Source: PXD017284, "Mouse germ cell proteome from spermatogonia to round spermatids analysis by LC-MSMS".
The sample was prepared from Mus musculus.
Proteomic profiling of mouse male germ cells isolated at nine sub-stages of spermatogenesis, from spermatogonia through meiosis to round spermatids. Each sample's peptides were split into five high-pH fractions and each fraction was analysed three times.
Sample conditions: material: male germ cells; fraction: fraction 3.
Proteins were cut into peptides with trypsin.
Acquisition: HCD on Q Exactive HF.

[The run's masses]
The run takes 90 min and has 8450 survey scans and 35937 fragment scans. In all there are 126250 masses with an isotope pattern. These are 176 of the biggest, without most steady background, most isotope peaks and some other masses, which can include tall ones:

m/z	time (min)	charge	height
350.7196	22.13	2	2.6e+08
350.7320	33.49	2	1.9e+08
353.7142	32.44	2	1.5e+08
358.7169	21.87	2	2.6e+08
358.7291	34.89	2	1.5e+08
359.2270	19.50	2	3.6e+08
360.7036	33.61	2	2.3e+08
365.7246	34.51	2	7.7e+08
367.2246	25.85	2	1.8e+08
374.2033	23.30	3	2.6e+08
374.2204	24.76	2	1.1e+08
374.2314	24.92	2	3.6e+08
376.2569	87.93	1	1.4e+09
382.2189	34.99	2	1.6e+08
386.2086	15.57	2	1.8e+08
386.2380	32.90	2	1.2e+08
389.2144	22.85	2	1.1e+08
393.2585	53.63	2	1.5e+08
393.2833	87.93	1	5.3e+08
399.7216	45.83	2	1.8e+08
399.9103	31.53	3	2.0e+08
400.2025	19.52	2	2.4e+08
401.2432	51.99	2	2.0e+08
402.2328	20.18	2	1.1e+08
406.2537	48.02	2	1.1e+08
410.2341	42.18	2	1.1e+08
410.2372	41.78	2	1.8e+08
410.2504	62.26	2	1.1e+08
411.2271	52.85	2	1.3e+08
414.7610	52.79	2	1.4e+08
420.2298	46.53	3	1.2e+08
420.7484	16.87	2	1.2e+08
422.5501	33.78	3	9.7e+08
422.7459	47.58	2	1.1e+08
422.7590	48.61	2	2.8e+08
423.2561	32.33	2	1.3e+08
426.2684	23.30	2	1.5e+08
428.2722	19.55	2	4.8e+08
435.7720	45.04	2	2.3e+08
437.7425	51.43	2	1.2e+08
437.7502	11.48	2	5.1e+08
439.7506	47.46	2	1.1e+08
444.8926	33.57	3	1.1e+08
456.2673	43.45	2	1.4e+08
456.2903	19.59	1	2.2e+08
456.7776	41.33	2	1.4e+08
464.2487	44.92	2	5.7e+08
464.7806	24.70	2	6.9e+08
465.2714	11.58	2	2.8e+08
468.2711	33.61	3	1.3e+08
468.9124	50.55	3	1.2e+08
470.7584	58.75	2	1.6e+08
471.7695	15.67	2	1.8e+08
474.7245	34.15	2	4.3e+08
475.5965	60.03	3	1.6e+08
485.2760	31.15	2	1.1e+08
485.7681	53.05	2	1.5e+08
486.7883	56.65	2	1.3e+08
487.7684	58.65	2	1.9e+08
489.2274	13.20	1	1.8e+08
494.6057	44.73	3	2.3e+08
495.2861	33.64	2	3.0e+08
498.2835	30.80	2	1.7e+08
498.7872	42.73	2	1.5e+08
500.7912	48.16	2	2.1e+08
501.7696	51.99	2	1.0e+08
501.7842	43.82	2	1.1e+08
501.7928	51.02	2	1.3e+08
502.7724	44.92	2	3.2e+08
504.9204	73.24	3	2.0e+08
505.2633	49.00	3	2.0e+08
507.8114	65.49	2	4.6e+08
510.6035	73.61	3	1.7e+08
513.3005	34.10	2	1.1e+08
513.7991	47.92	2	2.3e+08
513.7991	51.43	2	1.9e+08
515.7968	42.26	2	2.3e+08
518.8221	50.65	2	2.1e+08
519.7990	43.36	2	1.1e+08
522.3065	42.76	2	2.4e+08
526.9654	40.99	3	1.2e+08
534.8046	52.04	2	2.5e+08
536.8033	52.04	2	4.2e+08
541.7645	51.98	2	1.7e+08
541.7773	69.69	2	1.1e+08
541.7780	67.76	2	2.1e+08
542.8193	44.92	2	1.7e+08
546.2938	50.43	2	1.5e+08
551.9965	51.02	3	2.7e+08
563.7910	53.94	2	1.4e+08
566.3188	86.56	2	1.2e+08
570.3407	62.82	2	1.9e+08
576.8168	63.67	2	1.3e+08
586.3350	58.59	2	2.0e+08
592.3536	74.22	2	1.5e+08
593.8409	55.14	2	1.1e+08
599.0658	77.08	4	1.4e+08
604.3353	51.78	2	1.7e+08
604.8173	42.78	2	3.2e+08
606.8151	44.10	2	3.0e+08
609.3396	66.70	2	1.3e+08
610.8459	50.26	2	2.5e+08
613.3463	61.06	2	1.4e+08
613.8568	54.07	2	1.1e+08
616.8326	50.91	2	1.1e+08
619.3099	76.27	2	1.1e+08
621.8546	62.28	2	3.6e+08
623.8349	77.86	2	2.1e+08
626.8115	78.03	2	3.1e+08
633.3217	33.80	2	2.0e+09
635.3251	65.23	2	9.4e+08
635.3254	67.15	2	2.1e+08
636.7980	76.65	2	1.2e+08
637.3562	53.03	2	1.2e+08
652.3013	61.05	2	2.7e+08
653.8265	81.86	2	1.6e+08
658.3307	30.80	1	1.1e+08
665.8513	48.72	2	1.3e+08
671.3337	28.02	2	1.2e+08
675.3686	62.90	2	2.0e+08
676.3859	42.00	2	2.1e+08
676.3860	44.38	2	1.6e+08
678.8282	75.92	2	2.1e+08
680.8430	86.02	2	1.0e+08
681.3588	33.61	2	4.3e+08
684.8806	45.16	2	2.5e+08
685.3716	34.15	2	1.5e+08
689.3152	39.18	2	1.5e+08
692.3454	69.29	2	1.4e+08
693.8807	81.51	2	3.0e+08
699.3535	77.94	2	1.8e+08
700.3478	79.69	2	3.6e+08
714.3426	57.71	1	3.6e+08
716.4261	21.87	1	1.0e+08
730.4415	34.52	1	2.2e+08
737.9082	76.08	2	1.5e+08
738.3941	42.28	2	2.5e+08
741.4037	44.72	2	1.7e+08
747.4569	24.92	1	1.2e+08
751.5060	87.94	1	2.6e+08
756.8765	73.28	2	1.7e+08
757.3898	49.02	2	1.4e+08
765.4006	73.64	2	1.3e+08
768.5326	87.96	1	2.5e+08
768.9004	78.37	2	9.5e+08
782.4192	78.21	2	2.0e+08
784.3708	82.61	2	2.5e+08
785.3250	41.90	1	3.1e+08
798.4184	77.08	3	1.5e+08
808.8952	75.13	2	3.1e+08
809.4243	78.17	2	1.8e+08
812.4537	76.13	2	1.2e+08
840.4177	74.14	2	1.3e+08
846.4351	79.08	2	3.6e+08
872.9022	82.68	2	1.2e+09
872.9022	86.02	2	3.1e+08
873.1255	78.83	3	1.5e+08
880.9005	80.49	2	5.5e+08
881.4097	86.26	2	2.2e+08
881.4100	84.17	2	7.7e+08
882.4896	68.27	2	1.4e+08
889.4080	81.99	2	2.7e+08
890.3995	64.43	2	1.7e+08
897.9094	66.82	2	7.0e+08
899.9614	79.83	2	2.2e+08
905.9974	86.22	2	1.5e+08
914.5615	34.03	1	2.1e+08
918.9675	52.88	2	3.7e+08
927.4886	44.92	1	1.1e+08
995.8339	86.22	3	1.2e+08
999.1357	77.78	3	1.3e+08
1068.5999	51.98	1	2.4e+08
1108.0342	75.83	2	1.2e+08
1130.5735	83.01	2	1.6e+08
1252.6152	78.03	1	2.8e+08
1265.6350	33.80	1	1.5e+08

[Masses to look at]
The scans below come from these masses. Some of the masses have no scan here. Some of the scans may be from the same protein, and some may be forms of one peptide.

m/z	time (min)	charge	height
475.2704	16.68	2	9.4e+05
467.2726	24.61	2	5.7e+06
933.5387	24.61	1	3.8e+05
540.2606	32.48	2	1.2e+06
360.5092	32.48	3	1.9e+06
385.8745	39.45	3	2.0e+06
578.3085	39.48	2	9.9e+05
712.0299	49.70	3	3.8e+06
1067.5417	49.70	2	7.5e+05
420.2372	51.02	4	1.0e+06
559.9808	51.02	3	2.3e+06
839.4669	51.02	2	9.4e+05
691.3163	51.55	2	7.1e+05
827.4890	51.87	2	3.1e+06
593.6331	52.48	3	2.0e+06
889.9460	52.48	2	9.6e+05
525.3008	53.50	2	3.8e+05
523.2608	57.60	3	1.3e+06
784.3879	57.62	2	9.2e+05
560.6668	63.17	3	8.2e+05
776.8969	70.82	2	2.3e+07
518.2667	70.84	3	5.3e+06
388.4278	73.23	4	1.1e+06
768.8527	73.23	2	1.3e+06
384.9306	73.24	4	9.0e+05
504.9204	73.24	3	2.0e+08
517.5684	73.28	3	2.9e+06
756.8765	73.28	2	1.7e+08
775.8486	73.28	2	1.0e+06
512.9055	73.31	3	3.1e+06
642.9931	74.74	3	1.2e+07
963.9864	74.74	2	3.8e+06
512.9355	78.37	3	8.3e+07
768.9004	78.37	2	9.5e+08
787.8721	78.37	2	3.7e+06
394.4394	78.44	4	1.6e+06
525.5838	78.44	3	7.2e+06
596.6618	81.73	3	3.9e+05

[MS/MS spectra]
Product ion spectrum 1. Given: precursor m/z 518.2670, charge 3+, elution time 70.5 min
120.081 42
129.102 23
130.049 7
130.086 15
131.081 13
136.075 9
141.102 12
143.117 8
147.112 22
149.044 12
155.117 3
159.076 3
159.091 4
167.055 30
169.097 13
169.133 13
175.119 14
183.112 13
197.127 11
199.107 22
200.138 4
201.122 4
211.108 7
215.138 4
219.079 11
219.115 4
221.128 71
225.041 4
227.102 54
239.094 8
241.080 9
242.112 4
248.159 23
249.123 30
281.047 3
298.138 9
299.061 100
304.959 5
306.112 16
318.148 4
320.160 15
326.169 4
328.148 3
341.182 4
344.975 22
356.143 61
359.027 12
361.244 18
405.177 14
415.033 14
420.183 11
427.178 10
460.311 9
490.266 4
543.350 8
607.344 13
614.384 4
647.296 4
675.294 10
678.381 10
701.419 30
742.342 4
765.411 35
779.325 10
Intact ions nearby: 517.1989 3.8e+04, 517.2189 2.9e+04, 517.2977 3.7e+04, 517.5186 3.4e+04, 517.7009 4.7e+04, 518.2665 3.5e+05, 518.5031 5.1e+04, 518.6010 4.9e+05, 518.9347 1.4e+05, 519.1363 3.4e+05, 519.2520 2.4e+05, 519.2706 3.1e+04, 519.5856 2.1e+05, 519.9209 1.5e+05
Match: TFAPEEISAM[Oxidation]VLTK (0.99)
Protein: Endoplasmic reticulum chaperone BiP (Hspa5, P20029)
Fragment annotation: imm F = 120.08; y1-H2O = 129.10; y1-NH3 = 130.09; y1 = 147.11; a2 = 221.13; y2 = 248.16; b2 = 249.12; internal-APE = 298.14; internal-SAM[Oxidation] = 306.11; internal-AM[Oxidation]V = 318.15; b3 = 320.16; internal-PEE = 356.14; y3 = 361.24; internal-SAM[Oxidation]V = 405.18; internal-APEE = 427.18; y4 = 460.31; y5-CH4SO = 543.35; y5 = 607.34; y6-CH4SO = 614.38; a6 = 647.30; b6 = 675.29; y6 = 678.38; y7-CH4SO = 701.42; y7 = 765.41

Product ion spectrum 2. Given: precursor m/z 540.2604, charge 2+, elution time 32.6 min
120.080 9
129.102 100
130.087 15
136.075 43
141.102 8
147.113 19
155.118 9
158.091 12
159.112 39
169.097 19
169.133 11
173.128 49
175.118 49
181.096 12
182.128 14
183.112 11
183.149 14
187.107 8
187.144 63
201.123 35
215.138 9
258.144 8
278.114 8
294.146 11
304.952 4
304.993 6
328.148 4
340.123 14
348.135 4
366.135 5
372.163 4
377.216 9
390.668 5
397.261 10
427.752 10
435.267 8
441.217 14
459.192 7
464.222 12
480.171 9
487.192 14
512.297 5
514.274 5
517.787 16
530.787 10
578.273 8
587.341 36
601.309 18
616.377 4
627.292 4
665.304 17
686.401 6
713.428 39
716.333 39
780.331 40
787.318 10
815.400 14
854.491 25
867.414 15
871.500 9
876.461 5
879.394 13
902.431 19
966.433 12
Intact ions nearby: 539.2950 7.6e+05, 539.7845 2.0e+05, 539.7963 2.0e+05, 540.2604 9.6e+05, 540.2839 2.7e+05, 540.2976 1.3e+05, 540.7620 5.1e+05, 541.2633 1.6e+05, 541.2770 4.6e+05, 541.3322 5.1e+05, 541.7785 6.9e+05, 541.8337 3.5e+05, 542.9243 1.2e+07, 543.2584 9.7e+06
Match: LSVN[Deamidated]SHFM[Oxidation]K (0.99)
Protein: Acyl carrier protein, mitochondrial (Ndufab1, Q9CR21)
Fragment annotation: imm F = 120.08; y1-H2O = 129.10; y1-NH3 = 130.09; y1 = 147.11; a2 = 173.13; b2-H2O = 183.11; b2 = 201.12; y2 = 294.15; internal-N[Deamidated]SH = 340.12; internal-SHF = 372.16; y3-CH4SO = 377.22; y6^2+ = 390.67; y3 = 441.22; internal-N[Deamidated]SHF = 487.19; y4-CH4SO = 514.27; y4 = 578.27; y5-CH4SO = 601.31; y5 = 665.30; y6-CH4SO = 716.33; y6 = 780.33; y7-CH4SO = 815.40; y7 = 879.39; y8-CH4SO = 902.43; y8 = 966.43

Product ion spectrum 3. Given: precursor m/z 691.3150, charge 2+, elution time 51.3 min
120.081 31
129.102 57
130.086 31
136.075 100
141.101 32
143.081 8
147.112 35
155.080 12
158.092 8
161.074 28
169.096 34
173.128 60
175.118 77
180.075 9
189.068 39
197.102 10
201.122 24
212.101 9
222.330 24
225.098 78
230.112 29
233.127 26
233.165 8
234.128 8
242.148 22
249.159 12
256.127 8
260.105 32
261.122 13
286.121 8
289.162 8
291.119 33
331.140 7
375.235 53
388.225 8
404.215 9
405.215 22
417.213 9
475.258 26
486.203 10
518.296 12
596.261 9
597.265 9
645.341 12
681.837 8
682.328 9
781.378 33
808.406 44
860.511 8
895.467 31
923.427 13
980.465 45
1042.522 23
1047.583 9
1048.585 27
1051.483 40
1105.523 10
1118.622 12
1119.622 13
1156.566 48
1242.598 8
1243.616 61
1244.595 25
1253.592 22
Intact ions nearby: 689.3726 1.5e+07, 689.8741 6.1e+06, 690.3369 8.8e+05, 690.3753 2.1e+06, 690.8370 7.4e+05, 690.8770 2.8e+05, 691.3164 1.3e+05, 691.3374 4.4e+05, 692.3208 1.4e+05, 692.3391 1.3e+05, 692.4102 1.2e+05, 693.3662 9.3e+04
Match: GMAAAGN[Deamidated]YAWVNR (0.99)
Protein: RNA-splicing ligase RtcB homolog (Rtcb, Q99LF4)
Fragment annotation: imm Y = 136.08; y1-NH3 = 158.09; a2 = 161.07; y1 = 175.12; b2 = 189.07; b3 = 260.11; y2 = 289.16; b4 = 331.14; y3 = 388.23; y5 = 645.34; y6 = 808.41; y7 = 923.43; y8 = 980.47; y9 = 1051.48

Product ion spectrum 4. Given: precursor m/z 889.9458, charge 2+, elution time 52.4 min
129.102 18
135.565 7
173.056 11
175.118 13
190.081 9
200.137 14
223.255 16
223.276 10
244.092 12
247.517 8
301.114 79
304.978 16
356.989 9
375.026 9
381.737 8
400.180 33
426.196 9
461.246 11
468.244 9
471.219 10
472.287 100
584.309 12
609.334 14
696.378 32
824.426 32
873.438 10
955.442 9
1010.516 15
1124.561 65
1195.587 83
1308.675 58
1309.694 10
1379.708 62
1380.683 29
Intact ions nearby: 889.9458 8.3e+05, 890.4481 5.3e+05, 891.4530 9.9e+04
Match: GDQVALANWQSHPSLR (0.99)
Protein: Translation initiation factor eIF2B subunit delta (Eif2b4, Q61749)
Fragment annotation: b2 = 173.06; y1 = 175.12; internal-DQ = 244.09; b3 = 301.11; b4 = 400.18; b5 = 471.22; y4 = 472.29; b6 = 584.31; y6 = 696.38; y7 = 824.43; y8 = 1010.52; y9 = 1124.56; y10 = 1195.59; y11 = 1308.68; y12 = 1379.71

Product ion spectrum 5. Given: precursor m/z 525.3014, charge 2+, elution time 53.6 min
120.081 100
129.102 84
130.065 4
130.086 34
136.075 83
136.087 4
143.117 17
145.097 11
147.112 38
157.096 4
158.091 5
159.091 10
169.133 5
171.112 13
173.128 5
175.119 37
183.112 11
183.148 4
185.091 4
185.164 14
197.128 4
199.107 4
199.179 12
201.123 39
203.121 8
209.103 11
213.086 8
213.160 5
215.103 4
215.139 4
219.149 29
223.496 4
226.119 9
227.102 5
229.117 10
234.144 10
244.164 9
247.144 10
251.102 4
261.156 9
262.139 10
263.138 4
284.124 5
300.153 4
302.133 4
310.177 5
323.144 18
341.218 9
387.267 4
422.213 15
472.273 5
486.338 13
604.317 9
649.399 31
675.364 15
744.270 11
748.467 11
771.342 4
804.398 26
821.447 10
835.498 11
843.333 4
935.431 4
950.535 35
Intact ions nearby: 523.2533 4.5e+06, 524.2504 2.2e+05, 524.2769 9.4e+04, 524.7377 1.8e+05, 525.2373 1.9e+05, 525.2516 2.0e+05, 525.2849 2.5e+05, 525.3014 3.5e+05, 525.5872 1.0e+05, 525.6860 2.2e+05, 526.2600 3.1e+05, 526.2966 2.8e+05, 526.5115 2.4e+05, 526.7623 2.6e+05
Match: VN[Deamidated]SVYVLVR (0.99)
Protein: Fatty acyl-CoA reductase 1 (Far1, Q922J9)
Fragment annotation: imm Y = 136.08; y1-NH3 = 158.09; y1 = 175.12; b2 = 215.10; b3-H2O = 284.12; b3 = 302.13; y3 = 387.27; y4 = 486.34; y5 = 649.40; y6 = 748.47; y7 = 835.50; y8 = 950.54

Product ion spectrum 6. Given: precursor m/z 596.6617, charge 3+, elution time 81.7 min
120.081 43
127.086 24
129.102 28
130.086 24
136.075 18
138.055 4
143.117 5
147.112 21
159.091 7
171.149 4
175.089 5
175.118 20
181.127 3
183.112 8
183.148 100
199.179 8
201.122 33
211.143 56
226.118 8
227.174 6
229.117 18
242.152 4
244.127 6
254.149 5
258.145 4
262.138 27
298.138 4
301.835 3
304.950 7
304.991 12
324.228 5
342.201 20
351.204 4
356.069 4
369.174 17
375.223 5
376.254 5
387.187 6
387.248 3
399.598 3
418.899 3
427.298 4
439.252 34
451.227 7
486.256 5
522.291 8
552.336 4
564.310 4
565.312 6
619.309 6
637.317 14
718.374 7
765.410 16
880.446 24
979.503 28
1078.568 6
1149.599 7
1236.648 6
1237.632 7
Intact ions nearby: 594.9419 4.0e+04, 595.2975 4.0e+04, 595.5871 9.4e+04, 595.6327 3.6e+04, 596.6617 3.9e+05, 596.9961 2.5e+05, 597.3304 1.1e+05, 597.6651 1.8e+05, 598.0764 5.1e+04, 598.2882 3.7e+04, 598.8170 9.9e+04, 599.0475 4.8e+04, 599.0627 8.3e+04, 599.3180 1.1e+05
Match: PLLDISAVVDKDFLDK (0.99)
Protein: Adenosine kinase (Adk, P55264)
Fragment annotation: imm F = 120.08; y1-H2O = 129.10; y1-NH3 = 130.09; y1 = 147.11; internal-IS-H2O = 183.11; a2 = 183.15; internal-LL-CO = 199.18; internal-IS = 201.12; b2 = 211.14; internal-LL = 227.17; internal-LD = 229.12; y2-H2O = 244.13; internal-SAV = 258.15; y2 = 262.14; b3 = 324.23; internal-LLD = 342.20; y3 = 375.22; internal-DISA = 387.19; b4 = 439.25; y4 = 522.29; b5 = 552.34; y15^3+ = 564.31; y5-H2O = 619.31; y5 = 637.32; y6 = 765.41; y7 = 880.45; y8 = 979.50; y9 = 1078.57; y10 = 1149.60; y11 = 1236.65

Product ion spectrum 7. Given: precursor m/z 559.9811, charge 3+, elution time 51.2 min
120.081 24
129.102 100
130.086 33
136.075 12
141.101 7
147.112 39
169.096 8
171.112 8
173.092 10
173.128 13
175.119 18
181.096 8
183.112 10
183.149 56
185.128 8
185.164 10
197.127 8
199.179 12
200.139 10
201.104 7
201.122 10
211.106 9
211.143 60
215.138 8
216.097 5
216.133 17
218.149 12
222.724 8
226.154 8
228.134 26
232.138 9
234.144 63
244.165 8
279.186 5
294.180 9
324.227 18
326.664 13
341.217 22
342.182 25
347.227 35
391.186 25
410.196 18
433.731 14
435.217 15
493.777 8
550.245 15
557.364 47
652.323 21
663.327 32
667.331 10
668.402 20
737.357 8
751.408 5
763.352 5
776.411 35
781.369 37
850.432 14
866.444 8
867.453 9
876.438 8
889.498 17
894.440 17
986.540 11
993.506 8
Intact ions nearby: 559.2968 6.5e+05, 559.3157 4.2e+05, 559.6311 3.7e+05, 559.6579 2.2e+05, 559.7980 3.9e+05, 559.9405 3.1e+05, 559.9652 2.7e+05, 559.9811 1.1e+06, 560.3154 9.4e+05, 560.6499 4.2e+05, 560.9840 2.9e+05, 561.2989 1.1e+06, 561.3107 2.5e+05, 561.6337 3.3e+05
Match: KKELEEIVQPIISK with an aluminium ion in place of three protons (+23.958 Da); the site is not settled (0.90)
Protein: Endoplasmic reticulum chaperone BiP (Hspa5, P20029)
Fragment annotation: b2^2+ = 129.10; y1-NH3 = 130.09; y1 = 147.11; internal-IS-CO = 173.13; internal-IS-H2O = 183.11; internal-PI-CO = 183.15; internal-VQ-CO = 200.14; internal-IS = 201.12; internal-PI = 211.14; y2-H2O = 216.13; internal-VQ = 228.13; y2 = 234.14; y5^2+ = 279.19; internal-PII = 324.23; b5^2+ = 326.66; internal-IVQ = 341.22; y3 = 347.23; b6^2+ = 391.19; b3 = 410.20; y5 = 557.36; b5 = 652.32; b6-H2O = 763.35; b6 = 781.37; b7-H2O = 876.44; b7 = 894.44

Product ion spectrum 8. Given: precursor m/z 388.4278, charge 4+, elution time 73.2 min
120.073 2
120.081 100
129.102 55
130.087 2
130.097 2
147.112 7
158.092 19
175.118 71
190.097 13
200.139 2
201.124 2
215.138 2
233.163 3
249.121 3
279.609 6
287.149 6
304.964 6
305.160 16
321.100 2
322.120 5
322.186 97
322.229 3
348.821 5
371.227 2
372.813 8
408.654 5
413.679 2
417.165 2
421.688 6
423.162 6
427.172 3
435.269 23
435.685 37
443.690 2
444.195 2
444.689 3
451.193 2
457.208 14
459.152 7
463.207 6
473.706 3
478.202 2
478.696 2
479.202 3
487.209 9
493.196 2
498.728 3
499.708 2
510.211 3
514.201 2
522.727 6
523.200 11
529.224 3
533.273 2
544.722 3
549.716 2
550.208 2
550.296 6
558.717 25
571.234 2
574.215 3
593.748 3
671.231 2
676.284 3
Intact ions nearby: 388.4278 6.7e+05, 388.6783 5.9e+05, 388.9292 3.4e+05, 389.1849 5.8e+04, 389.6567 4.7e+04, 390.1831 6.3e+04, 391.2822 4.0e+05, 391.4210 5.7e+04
Match: AKFEELNMDLFR with a calcium ion in place of two protons (+37.947 Da) (unlocalised) (0.90)
Protein: Endoplasmic reticulum chaperone BiP (Hspa5, P20029)
Fragment annotation: imm F = 120.08; y1-NH3 = 158.09; y1 = 175.12; b2 = 200.14; y2-NH3 = 305.16; b5^2+ = 322.12; y2 = 322.19; b7-NH3^2+ = 427.17; y3 = 435.27; b7^2+ = 435.69; y4-NH3 = 533.27; b9-H2O^2+ = 549.72; b9-NH3^2+ = 550.21; y4 = 550.30; b9^2+ = 558.72; y9-H2O^2+ = 593.75; y10^2+ = 676.28

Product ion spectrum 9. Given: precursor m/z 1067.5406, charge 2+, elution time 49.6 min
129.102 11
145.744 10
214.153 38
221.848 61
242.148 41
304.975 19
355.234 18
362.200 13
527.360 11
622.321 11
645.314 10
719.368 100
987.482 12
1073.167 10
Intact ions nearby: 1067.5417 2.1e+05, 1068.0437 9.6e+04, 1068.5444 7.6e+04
Match: QLIVGVNKMDSTEPPYSQK (0.90)
Protein: Elongation factor 1-alpha 1 (Eef1a1, P10126)
Fragment annotation: y1-H2O = 129.10; a2 = 214.15; b2 = 242.15; b3 = 355.23; y3 = 362.20; y5 = 622.32; y6 = 719.37

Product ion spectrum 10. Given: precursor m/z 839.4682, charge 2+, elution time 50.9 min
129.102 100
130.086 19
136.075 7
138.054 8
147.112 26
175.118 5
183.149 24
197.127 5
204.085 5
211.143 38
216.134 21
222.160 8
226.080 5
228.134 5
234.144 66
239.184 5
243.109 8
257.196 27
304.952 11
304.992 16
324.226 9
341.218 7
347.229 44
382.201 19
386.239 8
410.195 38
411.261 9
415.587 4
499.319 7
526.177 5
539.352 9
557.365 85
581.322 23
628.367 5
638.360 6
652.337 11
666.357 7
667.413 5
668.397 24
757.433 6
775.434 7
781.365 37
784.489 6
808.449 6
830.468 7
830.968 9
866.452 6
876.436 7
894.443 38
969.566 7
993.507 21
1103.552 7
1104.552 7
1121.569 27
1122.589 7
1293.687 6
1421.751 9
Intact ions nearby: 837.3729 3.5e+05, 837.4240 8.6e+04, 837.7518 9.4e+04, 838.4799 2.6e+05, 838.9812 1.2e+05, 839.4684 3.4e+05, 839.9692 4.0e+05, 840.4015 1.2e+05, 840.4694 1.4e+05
The same neutral mass as scan 7, at another charge and at about the same time. A modification may sit on another residue here, which would move the fragments between the two sites. Recurring here: scan 7's b6, b7, y1, y2, y3 and y5.
Match: KKELEEIVQPIISK + an aluminium ion in place of three protons (+23.958 Da) (site open) (0.90)
Protein: Endoplasmic reticulum chaperone BiP (Hspa5, P20029)
Fragment annotation: y1-H2O = 129.10; y1-NH3 = 130.09; y1 = 147.11; internal-PI-CO = 183.15; internal-PI = 211.14; y2-H2O = 216.13; internal-VQ = 228.13; y2 = 234.14; b2-H2O = 239.18; b2 = 257.20; internal-PII = 324.23; internal-IVQ = 341.22; y3 = 347.23; b3 = 386.24; internal-PIIS = 411.26; b4 = 499.32; y5-H2O = 539.35; y5 = 557.37; b11^2+ = 666.36; y6-H2O = 667.41; y6-NH3 = 668.40; y13^2+ = 775.43; b6 = 781.37; y7 = 784.49; prec-H2O^2+ = 830.47; prec-NH3^2+ = 830.97; a7 = 866.45; b7-H2O = 876.44; b7 = 894.44; b8 = 993.51; b9-H2O = 1103.55; b9-NH3 = 1104.55; b9 = 1121.57; y12 = 1421.75

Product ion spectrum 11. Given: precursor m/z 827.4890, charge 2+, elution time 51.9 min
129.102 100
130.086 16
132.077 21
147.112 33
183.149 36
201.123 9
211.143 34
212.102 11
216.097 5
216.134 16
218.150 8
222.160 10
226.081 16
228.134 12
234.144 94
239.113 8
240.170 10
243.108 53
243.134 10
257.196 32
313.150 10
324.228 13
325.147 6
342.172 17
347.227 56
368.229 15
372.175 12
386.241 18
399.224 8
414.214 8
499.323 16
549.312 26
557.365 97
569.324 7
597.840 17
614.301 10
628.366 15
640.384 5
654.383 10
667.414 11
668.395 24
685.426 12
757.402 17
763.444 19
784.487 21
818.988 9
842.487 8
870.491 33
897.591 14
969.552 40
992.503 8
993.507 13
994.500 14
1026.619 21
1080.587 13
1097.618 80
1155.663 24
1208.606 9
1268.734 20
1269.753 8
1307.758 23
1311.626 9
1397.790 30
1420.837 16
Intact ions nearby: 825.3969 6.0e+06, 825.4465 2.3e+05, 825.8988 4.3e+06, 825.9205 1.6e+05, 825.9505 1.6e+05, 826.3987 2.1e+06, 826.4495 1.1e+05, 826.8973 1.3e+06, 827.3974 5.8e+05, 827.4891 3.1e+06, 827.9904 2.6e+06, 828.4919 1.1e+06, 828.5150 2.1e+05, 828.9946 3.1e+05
Against scan 7, this peptide measures about 23.96 Da lighter. Recurring here: that scan's y1, y2, y3 and y5. Shifted by that mass: scan 7's b3 to 386.24, b5 to 628.37, b6 to 757.40, b7 to 870.49.
Match: KKELEEIVQPIISK (0.99)
Protein: Endoplasmic reticulum chaperone BiP (Hspa5, P20029)
Fragment annotation: y1-H2O = 129.10; y1-NH3 = 130.09; y1 = 147.11; internal-PI-CO = 183.15; internal-IS = 201.12; internal-PI = 211.14; y2-H2O = 216.13; internal-VQ = 228.13; y2 = 234.14; b2-NH3 = 240.17; internal-EL = 243.13; b2 = 257.20; internal-PII = 324.23; y3 = 347.23; b3-H2O = 368.23; internal-ELE = 372.18; b3 = 386.24; b4 = 499.32; b9^2+ = 549.31; y5 = 557.37; y10-H2O^2+ = 569.32; b10^2+ = 597.84; b5 = 628.37; b11^2+ = 654.38; y6-H2O = 667.41; y6-NH3 = 668.40; y6 = 685.43; b6 = 757.40; y13^2+ = 763.44; y7 = 784.49; prec-NH3^2+ = 818.99; b7 = 870.49; b8 = 969.55; y9 = 1026.62; b9-NH3 = 1080.59; b9 = 1097.62; y10 = 1155.66; y11 = 1268.73; b11 = 1307.76; y12 = 1397.79; b12 = 1420.84

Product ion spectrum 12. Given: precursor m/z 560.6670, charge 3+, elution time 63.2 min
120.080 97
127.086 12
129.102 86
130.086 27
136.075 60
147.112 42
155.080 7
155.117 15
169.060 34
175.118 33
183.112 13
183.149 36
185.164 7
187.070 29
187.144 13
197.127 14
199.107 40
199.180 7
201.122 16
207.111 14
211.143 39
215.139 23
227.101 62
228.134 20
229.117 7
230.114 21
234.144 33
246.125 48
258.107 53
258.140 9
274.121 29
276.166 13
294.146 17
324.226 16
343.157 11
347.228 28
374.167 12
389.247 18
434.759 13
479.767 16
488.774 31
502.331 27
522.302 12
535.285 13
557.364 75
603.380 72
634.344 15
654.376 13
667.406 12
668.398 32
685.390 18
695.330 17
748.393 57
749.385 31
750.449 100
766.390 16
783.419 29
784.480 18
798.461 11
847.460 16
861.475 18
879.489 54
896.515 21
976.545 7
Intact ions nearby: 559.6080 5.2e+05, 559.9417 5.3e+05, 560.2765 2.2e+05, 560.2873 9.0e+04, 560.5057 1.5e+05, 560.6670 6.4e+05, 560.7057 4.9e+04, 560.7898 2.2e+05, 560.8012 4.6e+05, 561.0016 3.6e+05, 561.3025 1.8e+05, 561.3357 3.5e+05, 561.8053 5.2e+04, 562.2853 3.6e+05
Compared with scan 11, this peptide measures about 26.02 Da heavier. Shared peaks include scan 11's y1, y2, y3, y5 and y7. Shifted by that mass: that scan's b5 to 654.38, b6 to 783.42, b7 to 896.52.
Match: [Delta:H(2)C(2)]-KKELEEIVQPIISK (0.70); or anything else (0.30)
Protein: Endoplasmic reticulum chaperone BiP (Hspa5, P20029), if the peptide is right
Fragment annotation: y1-H2O = 129.10; y1-NH3 = 130.09; y1 = 147.11; b1 = 155.12; y2 = 234.14; internal-PII = 324.23; y3 = 347.23; y5 = 557.36; b5 = 654.38; y6-H2O = 667.41; y6-NH3 = 668.40; b6-NH3 = 766.39; b6 = 783.42; y7 = 784.48; b7-NH3 = 879.49; b7 = 896.52

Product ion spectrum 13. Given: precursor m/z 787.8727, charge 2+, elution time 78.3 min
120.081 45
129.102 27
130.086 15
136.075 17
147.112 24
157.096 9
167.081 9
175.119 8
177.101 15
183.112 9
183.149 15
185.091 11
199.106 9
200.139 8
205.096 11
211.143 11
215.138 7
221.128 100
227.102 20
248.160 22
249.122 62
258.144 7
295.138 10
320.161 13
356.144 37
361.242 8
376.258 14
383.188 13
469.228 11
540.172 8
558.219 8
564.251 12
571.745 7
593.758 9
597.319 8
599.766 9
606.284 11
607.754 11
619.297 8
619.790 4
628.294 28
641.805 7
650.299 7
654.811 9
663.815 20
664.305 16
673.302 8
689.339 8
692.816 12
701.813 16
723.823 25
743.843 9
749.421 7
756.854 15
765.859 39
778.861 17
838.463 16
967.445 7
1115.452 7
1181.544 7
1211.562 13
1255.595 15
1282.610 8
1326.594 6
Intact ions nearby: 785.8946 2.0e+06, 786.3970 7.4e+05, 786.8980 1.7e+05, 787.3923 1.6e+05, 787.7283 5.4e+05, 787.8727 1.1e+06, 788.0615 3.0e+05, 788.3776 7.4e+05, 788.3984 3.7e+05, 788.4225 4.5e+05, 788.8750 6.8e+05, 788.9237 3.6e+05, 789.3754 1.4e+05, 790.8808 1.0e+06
Compared with scan 1, this peptide measures about 21.95 Da heavier. The peaks in common include that scan's b2, b3, y1, y2 and y3.
Match: TFAPEEISAMVLTK, carrying a calcium ion in place of two protons (+37.947 Da) at an undetermined site (0.90)
Protein: Endoplasmic reticulum chaperone BiP (Hspa5, P20029)
Fragment annotation: imm F = 120.08; y1-H2O = 129.10; y1-NH3 = 130.09; y1 = 147.11; internal-LT = 215.14; a2 = 221.13; y2 = 248.16; b2 = 249.12; b3 = 320.16; y3 = 361.24; y11-H2O^2+ = 619.30; y11-NH3^2+ = 619.79; y11^2+ = 628.29; y12-H2O^2+ = 654.81; y12^2+ = 663.82; y7 = 749.42; prec-H2O^2+ = 778.86; b10 = 1115.45; y11 = 1255.60

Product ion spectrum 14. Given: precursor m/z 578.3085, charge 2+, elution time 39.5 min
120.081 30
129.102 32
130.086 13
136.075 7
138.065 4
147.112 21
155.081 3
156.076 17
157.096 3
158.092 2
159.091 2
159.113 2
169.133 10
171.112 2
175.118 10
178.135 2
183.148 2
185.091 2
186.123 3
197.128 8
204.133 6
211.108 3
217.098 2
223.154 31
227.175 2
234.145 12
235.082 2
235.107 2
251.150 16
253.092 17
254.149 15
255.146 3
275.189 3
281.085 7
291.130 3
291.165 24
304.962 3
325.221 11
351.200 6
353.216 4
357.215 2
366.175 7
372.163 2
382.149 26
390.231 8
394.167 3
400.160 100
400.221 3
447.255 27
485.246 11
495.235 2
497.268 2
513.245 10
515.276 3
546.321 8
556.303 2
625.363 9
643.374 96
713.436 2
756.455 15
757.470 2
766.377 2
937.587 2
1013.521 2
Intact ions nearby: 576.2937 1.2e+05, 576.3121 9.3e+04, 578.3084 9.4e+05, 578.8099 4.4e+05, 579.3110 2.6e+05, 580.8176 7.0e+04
Match: FDHIPVGVGSK (0.99)
Protein: RNA-splicing ligase RtcB homolog (Rtcb, Q99LF4)
Fragment annotation: imm F = 120.08; y1-H2O = 129.10; y1-NH3 = 130.09; y1 = 147.11; internal-VG = 157.10; internal-PV-CO = 169.13; internal-PV = 197.13; internal-HI-CO = 223.15; y2 = 234.15; a2 = 235.11; internal-HI = 251.15; internal-DH = 253.09; internal-PVG = 254.15; y3 = 291.17; internal-PVGV = 353.22; internal-DHI = 366.18; a3 = 372.16; b3-H2O = 382.15; y4 = 390.23; b3 = 400.16; y5 = 447.26; a4 = 485.25; b4-H2O = 495.24; internal-PVGVGS = 497.27; b4 = 513.25; y6 = 546.32; y7-H2O = 625.36; y7 = 643.37; y8 = 756.46; b7 = 766.38

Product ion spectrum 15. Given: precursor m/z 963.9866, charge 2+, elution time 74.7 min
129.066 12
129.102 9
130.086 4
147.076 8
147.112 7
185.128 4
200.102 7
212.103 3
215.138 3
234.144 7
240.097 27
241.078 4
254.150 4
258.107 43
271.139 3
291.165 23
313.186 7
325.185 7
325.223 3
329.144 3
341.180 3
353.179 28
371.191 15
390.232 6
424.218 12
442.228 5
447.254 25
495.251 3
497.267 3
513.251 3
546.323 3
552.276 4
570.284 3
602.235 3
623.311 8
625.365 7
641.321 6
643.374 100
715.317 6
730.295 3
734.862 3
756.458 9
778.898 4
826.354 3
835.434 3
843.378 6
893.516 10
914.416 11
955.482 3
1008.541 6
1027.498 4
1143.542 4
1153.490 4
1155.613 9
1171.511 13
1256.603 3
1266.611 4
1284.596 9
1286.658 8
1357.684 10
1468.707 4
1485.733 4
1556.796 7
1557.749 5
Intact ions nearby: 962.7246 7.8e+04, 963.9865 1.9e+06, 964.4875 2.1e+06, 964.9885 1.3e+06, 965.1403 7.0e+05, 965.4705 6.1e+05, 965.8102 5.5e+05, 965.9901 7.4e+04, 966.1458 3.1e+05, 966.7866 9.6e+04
Relative to scan 14, the neutral mass is about 771.36 Da heavier. The peaks in common include that scan's y1, y2, y3, y4, y5, y6, y7 and y8. Moved by the same mass: scan 14's b3 to 1171.51 (b10 here), b4 to 1284.60 (b11 here).
Match: EQLAQAMFDHIPVGVGSK (0.99)
Protein: RNA-splicing ligase RtcB homolog (Rtcb, Q99LF4)
Fragment annotation: y1-H2O = 129.10; y1-NH3 = 130.09; y1 = 147.11; internal-LA = 185.13; internal-AQ = 200.10; y2 = 234.14; b2-H2O = 240.10; b2-NH3 = 241.08; internal-PVG = 254.15; b2 = 258.11; internal-AQA = 271.14; y3 = 291.17; internal-QLA = 313.19; b3-H2O = 353.18; b3 = 371.19; y4 = 390.23; b4-H2O = 424.22; b4 = 442.23; y5 = 447.25; internal-PVGVGS = 497.27; y6 = 546.32; b5-H2O = 552.28; b5 = 570.28; b6-H2O = 623.31; y7-H2O = 625.37; b6 = 641.32; y7 = 643.37; y14-NH3^2+ = 734.86; y8 = 756.46; y15^2+ = 778.90; y16^2+ = 835.43; y9 = 893.52; prec-NH3^2+ = 955.48; y10 = 1008.54; y11 = 1155.61; b10 = 1171.51; a11 = 1256.60; b11 = 1284.60; y12 = 1286.66; y13 = 1357.68; y14-NH3 = 1468.71; y14 = 1485.73; y15 = 1556.80

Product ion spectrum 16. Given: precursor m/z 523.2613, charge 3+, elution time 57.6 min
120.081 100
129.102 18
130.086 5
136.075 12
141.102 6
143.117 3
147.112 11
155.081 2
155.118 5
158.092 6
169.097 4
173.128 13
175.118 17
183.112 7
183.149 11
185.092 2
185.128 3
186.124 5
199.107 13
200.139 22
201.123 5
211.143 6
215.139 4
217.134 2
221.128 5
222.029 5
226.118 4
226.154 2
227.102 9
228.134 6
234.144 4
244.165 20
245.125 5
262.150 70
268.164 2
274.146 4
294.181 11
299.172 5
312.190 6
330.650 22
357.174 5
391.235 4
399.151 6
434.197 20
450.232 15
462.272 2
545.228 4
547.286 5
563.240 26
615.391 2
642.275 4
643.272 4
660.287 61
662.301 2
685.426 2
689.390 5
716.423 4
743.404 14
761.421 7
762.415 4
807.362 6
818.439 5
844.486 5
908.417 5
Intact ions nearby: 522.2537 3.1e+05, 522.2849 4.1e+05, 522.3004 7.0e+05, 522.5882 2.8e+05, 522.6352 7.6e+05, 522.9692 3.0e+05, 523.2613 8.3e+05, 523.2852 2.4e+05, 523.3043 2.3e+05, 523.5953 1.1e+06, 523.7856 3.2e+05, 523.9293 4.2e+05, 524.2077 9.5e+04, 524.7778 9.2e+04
Match: KSSFPLTFPEGDSR (0.99)
Protein: Bromodomain adjacent to zinc finger domain protein 2A (Baz2a, Q91YE5)
Fragment annotation: imm F = 120.08; y1-NH3 = 158.09; y1 = 175.12; internal-PL-CO = 183.15; b2-NH3 = 199.11; internal-PL = 211.14; internal-LT = 215.14; internal-PE = 227.10; y2-NH3 = 245.13; y2 = 262.15; b5^2+ = 274.15; internal-PLT-H2O = 294.18; internal-PLT = 312.19; y6^2+ = 330.65; internal-PEGD = 399.15; y4 = 434.20; b4 = 450.23; y5-H2O = 545.23; b5 = 547.29; y5 = 563.24; y6-H2O = 642.28; y6-NH3 = 643.27; y6 = 660.29; b7-H2O = 743.40; b7 = 761.42; y7 = 807.36; y8 = 908.42

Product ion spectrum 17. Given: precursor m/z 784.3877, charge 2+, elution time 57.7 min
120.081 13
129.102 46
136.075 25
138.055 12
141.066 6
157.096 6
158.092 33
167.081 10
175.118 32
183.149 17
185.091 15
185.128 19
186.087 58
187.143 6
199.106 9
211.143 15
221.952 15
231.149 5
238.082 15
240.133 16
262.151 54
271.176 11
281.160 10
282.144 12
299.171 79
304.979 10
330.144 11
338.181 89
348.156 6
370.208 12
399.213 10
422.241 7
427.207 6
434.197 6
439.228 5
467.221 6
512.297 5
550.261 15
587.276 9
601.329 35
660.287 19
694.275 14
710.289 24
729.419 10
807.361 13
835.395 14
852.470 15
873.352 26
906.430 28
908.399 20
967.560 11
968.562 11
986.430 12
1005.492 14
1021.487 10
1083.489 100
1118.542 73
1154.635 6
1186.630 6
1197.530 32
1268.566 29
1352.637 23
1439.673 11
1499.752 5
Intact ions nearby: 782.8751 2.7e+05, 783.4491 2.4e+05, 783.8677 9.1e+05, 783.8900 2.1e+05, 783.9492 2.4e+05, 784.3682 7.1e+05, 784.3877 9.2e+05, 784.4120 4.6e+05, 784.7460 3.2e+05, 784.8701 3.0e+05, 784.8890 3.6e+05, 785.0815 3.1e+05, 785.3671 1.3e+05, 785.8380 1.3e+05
Same neutral mass as scan 16, at another charge and at about the same time. The peaks in common include scan 16's y1, y2, y4, y6, y7 and y8.
Match: KSSFPLTFPEGDSR (0.99)
Protein: Bromodomain adjacent to zinc finger domain protein 2A (Baz2a, Q91YE5)
Fragment annotation: imm F = 120.08; y1-NH3 = 158.09; y1 = 175.12; b2-NH3 = 199.11; y2 = 262.15; y4 = 434.20; y6 = 660.29; y7 = 807.36; y8 = 908.40; y9 = 1021.49; y10 = 1118.54; y12 = 1352.64; y13 = 1439.67
Probable co-eluting peptide: NALANPLYC[Carbamidomethyl]PDYR, charge 2, m/z 783.87; its peaks: b2 = 186.09; b3 = 299.17; y2 = 338.18; b4 = 370.21; y4 = 550.26; y5 = 710.29; y6 = 873.35; y7 = 986.43; y8 = 1083.49; y9 = 1197.53; y10 = 1268.57

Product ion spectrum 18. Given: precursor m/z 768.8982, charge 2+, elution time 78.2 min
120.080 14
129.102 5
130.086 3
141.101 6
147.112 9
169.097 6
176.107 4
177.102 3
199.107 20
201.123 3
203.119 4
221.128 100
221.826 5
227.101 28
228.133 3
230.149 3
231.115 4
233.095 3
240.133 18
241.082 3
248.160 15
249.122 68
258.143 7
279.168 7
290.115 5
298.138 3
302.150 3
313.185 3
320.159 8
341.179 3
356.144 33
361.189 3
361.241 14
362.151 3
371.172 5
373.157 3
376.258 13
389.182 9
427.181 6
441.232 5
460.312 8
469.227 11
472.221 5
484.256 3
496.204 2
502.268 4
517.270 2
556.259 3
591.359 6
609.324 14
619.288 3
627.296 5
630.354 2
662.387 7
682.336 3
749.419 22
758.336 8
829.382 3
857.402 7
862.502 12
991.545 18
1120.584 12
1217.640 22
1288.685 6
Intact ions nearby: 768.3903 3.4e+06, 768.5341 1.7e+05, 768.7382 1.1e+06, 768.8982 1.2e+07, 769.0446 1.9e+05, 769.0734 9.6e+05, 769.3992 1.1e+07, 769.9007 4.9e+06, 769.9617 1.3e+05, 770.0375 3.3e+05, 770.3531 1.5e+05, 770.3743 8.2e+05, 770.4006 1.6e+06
Relative to scan 1, the neutral mass is about 16.00 Da lighter. The peaks in common include scan 1's b2, b3, y1, y2, y3 and y4. Moved by the same mass: that scan's y6 to 662.39, y7 to 749.42.
Match: TFAPEEISAMVLTK (0.99)
Protein: Endoplasmic reticulum chaperone BiP (Hspa5, P20029)
Fragment annotation: imm F = 120.08; y1-H2O = 129.10; y1-NH3 = 130.09; internal-AP-CO = 141.10; y1 = 147.11; internal-AP = 169.10; internal-PE-CO = 199.11; internal-IS = 201.12; a2 = 221.13; internal-PE = 227.10; y2-H2O = 230.15; b2-H2O = 231.12; y2 = 248.16; b2 = 249.12; internal-SAM = 290.12; internal-APE = 298.14; b3-H2O = 302.15; b3 = 320.16; internal-PEE = 356.14; y3 = 361.24; internal-SAMV = 389.18; internal-APEE = 427.18; y4 = 460.31; internal-PEEI = 469.23; internal-PEEIS = 556.26; y11^2+ = 609.32; internal-PEEISA = 627.30; y6 = 662.39; y7 = 749.42; b8-H2O = 857.40; y8 = 862.50; y9 = 991.55; y10 = 1120.58; y11 = 1217.64; y12 = 1288.69

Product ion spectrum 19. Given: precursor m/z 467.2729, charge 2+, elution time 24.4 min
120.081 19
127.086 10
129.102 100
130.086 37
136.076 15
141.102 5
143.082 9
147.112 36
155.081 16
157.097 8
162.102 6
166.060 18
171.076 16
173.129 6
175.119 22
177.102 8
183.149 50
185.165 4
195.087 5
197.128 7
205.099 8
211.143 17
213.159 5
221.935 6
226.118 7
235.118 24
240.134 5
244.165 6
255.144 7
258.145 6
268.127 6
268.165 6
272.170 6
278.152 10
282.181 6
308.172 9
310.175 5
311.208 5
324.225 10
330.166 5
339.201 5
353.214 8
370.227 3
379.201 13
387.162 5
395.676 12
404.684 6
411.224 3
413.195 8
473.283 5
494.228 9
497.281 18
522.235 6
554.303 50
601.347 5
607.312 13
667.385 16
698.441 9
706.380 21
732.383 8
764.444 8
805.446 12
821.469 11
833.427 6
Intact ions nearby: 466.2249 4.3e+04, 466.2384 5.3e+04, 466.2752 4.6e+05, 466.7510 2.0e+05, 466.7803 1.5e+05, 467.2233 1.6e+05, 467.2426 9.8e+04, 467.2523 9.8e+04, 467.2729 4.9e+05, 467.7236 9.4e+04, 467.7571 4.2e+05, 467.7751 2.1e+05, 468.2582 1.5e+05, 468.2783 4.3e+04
Match: KVVLDTMK (0.99)
Protein: KRR1 small subunit processome component homolog (Krr1, Q8BGA5)
Fragment annotation: y1-H2O = 129.10; y1-NH3 = 130.09; y1 = 147.11; b2-NH3 = 211.14; y2 = 278.15; internal-LDT = 330.17; y3 = 379.20; y4 = 494.23; y5 = 607.31; y6 = 706.38; y7 = 805.45

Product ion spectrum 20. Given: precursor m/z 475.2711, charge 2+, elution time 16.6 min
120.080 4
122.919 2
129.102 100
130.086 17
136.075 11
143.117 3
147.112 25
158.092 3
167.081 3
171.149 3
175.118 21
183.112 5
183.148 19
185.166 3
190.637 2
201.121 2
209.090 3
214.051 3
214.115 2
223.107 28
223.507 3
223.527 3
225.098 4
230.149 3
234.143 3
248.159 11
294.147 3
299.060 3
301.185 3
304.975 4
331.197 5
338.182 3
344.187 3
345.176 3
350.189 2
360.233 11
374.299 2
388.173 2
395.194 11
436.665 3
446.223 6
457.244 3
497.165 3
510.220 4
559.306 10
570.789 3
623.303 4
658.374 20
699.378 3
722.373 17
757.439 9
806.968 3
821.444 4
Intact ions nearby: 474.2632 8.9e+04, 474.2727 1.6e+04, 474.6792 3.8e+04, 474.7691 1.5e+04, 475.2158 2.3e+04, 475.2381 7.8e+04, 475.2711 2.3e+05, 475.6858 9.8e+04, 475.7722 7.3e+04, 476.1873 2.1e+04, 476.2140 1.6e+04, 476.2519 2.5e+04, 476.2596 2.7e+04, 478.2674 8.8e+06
Against scan 19, the neutral mass is about 16.00 Da heavier. Shared peaks include scan 19's y1. Moved by the same mass: scan 19's y2 to 294.15, y3 to 395.19, y4 to 510.22, y5 to 623.30, y6 to 722.37.
Match: KVVLDTM[Oxidation]K (0.99)
Protein: KRR1 small subunit processome component homolog (Krr1, Q8BGA5)
Fragment annotation: y1-H2O = 129.10; y1-NH3 = 130.09; y1 = 147.11; y2-CH4SO = 230.15; y2 = 294.15; y3-CH4SO = 331.20; y3 = 395.19; y4-CH4SO = 446.22; y4 = 510.22; y5-CH4SO = 559.31; y5 = 623.30; y6-CH4SO = 658.37; y6 = 722.37; y7-CH4SO = 757.44; y7 = 821.44

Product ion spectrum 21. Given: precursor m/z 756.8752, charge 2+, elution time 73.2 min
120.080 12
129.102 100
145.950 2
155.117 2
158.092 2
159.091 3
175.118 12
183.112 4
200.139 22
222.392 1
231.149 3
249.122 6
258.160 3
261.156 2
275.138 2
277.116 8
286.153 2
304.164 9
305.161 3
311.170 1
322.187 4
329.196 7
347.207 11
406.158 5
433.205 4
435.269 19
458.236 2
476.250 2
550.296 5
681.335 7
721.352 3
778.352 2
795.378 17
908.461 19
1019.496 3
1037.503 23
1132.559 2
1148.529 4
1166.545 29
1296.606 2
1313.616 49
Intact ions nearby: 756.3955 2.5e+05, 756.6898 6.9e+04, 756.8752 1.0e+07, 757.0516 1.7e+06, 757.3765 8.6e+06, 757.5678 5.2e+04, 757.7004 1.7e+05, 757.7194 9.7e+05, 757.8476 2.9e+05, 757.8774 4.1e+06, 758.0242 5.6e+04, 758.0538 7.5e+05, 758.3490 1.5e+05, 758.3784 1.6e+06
Compared with scan 8, this peptide measures about 37.95 Da lighter. Recurring here: that scan's b2, y1, y2, y3 and y4.
Match: AKFEELNMDLFR (0.99)
Protein: Endoplasmic reticulum chaperone BiP (Hspa5, P20029)
Fragment annotation: imm F = 120.08; y1-NH3 = 158.09; y1 = 175.12; b2-NH3 = 183.11; b2 = 200.14; internal-FE-CO = 249.12; internal-LF = 261.16; internal-FE = 277.12; y2-NH3 = 305.16; y2 = 322.19; b3-H2O = 329.20; b3 = 347.21; internal-FEE = 406.16; y3 = 435.27; b4-H2O = 458.24; b4 = 476.25; y4 = 550.30; y5 = 681.34; y11^2+ = 721.35; y6-NH3 = 778.35; y6 = 795.38; y7 = 908.46; y8-H2O = 1019.50; y8 = 1037.50; y9-H2O = 1148.53; y9 = 1166.55; y10 = 1313.62

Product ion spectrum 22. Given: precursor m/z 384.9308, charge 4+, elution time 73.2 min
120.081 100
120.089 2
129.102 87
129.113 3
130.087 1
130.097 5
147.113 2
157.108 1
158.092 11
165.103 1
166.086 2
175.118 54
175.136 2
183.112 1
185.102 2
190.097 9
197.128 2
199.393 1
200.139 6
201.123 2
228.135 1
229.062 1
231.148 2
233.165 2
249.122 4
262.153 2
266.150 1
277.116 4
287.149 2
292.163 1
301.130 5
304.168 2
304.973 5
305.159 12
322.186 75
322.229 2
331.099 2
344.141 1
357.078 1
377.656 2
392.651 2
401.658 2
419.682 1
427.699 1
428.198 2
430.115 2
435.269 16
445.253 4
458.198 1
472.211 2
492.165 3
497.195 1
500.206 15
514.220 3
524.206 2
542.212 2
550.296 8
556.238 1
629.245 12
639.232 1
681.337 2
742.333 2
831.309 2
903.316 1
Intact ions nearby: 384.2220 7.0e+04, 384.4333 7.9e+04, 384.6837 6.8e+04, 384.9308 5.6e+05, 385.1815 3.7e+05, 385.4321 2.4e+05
Compared with scan 21, this peptide measures about 23.96 Da heavier. The peaks in common include that scan's b2, y1, y2, y3, y4 and y5. Moved by the same mass: scan 21's b4 to 500.21.
Match: AKFEELNMDLFR + an aluminium ion in place of three protons (+23.958 Da) (site open) (0.90)
Protein: Endoplasmic reticulum chaperone BiP (Hspa5, P20029)
Fragment annotation: imm F = 120.08; imm R = 129.11; y1-H2O = 157.11; y1-NH3 = 158.09; b3-H2O^2+ = 165.10; y1 = 175.12; b2-NH3 = 183.11; b2 = 200.14; internal-LN = 228.14; y2-NH3 = 305.16; y2 = 322.19; b7-H2O^2+ = 419.68; internal-FE[Cation:Al]E = 430.12; y3 = 435.27; a4 = 472.21; b4 = 500.21; y4 = 550.30; b5 = 629.25; y5 = 681.34; b6 = 742.33

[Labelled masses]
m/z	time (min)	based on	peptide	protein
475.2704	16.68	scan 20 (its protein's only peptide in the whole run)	KVVLDTM[Oxidation]K	Krr1 (rests on one peptide)
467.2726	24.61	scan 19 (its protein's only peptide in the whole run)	KVVLDTMK	Krr1 (rests on one peptide)
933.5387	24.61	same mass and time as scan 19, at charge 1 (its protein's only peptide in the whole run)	KVVLDTMK	Krr1 (rests on one peptide)
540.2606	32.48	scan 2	LSVN[Deamidated]SHFM[Oxidation]K	Ndufab1
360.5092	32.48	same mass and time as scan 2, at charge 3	LSVN[Deamidated]SHFM[Oxidation]K	Ndufab1
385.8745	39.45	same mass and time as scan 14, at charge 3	FDHIPVGVGSK	Rtcb
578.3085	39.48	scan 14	FDHIPVGVGSK	Rtcb
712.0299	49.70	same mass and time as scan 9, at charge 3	QLIVGVNKMDSTEPPYSQK	Eef1a1
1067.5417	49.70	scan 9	QLIVGVNKMDSTEPPYSQK	Eef1a1
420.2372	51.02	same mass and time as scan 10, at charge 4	KKELEEIVQPIISK + an aluminium ion in place of three protons (+23.958 Da) (site open)	Hspa5
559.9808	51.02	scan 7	KKELEEIVQPIISK plus an aluminium ion in place of three protons (+23.958 Da), site not determined	Hspa5
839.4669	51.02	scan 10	KKELEEIVQPIISK and an aluminium ion in place of three protons (+23.958 Da), position not fixed by the fragments	Hspa5
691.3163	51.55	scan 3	GMAAAGN[Deamidated]YAWVNR	Rtcb
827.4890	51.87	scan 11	KKELEEIVQPIISK	Hspa5
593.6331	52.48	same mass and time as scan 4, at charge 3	GDQVALANWQSHPSLR	Eif2b4
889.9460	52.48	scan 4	GDQVALANWQSHPSLR	Eif2b4
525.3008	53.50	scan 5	VN[Deamidated]SVYVLVR	Far1
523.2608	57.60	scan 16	KSSFPLTFPEGDSR	Baz2a
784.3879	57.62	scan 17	KSSFPLTFPEGDSR	Baz2a
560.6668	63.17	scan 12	[Delta:H(2)C(2)]-KKELEEIVQPIISK (uncertain)	Hspa5, if the peptide is right
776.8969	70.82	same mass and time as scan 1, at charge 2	TFAPEEISAM[Oxidation]VLTK	Hspa5
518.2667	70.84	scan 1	TFAPEEISAM[Oxidation]VLTK	Hspa5
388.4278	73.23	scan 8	AKFEELNMDLFR with a calcium ion in place of two protons (+37.947 Da) (unlocalised)	Hspa5
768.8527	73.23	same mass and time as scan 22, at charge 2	AKFEELNMDLFR + an aluminium ion in place of three protons (+23.958 Da) (site open)	Hspa5
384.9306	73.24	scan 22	AKFEELNMDLFR and an aluminium ion in place of three protons (+23.958 Da), position not fixed by the fragments	Hspa5
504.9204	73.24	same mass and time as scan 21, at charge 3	AKFEELNMDLFR	Hspa5
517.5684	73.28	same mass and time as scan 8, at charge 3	AKFEELNMDLFR plus a calcium ion in place of two protons (+37.947 Da), site not determined	Hspa5
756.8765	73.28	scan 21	AKFEELNMDLFR	Hspa5
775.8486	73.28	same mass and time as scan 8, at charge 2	AKFEELNMDLFR plus a calcium ion in place of two protons (+37.947 Da), site not determined	Hspa5
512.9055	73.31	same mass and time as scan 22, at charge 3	AKFEELNMDLFR and an aluminium ion in place of three protons (+23.958 Da), position not fixed by the fragments	Hspa5
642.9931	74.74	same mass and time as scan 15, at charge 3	EQLAQAMFDHIPVGVGSK	Rtcb
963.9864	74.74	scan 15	EQLAQAMFDHIPVGVGSK	Rtcb
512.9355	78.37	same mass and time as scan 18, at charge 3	TFAPEEISAMVLTK	Hspa5
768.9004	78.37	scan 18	TFAPEEISAMVLTK	Hspa5
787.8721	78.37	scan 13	TFAPEEISAMVLTK plus a calcium ion in place of two protons (+37.947 Da), site not determined	Hspa5
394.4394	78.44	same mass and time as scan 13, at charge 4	TFAPEEISAMVLTK, carrying a calcium ion in place of two protons (+37.947 Da) at an undetermined site	Hspa5
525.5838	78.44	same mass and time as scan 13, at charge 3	TFAPEEISAMVLTK + a calcium ion in place of two protons (+37.947 Da) (site open)	Hspa5
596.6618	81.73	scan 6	PLLDISAVVDKDFLDK	Adk

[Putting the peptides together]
- Scans 1, 7, 8, 10, 11, 13, 18, 21 and 22: 3 peptides of Endoplasmic reticulum chaperone BiP (Hspa5, P20029). These scans cover residues 140-153, 326-337 and 621-634 of its 655 residues. Scan 12 may belong here too.
- Scans 3, 14 and 15: 3 peptides of RNA-splicing ligase RtcB homolog (Rtcb, Q99LF4). These scans cover residues 141-158 and 309-321 of its 505 residues.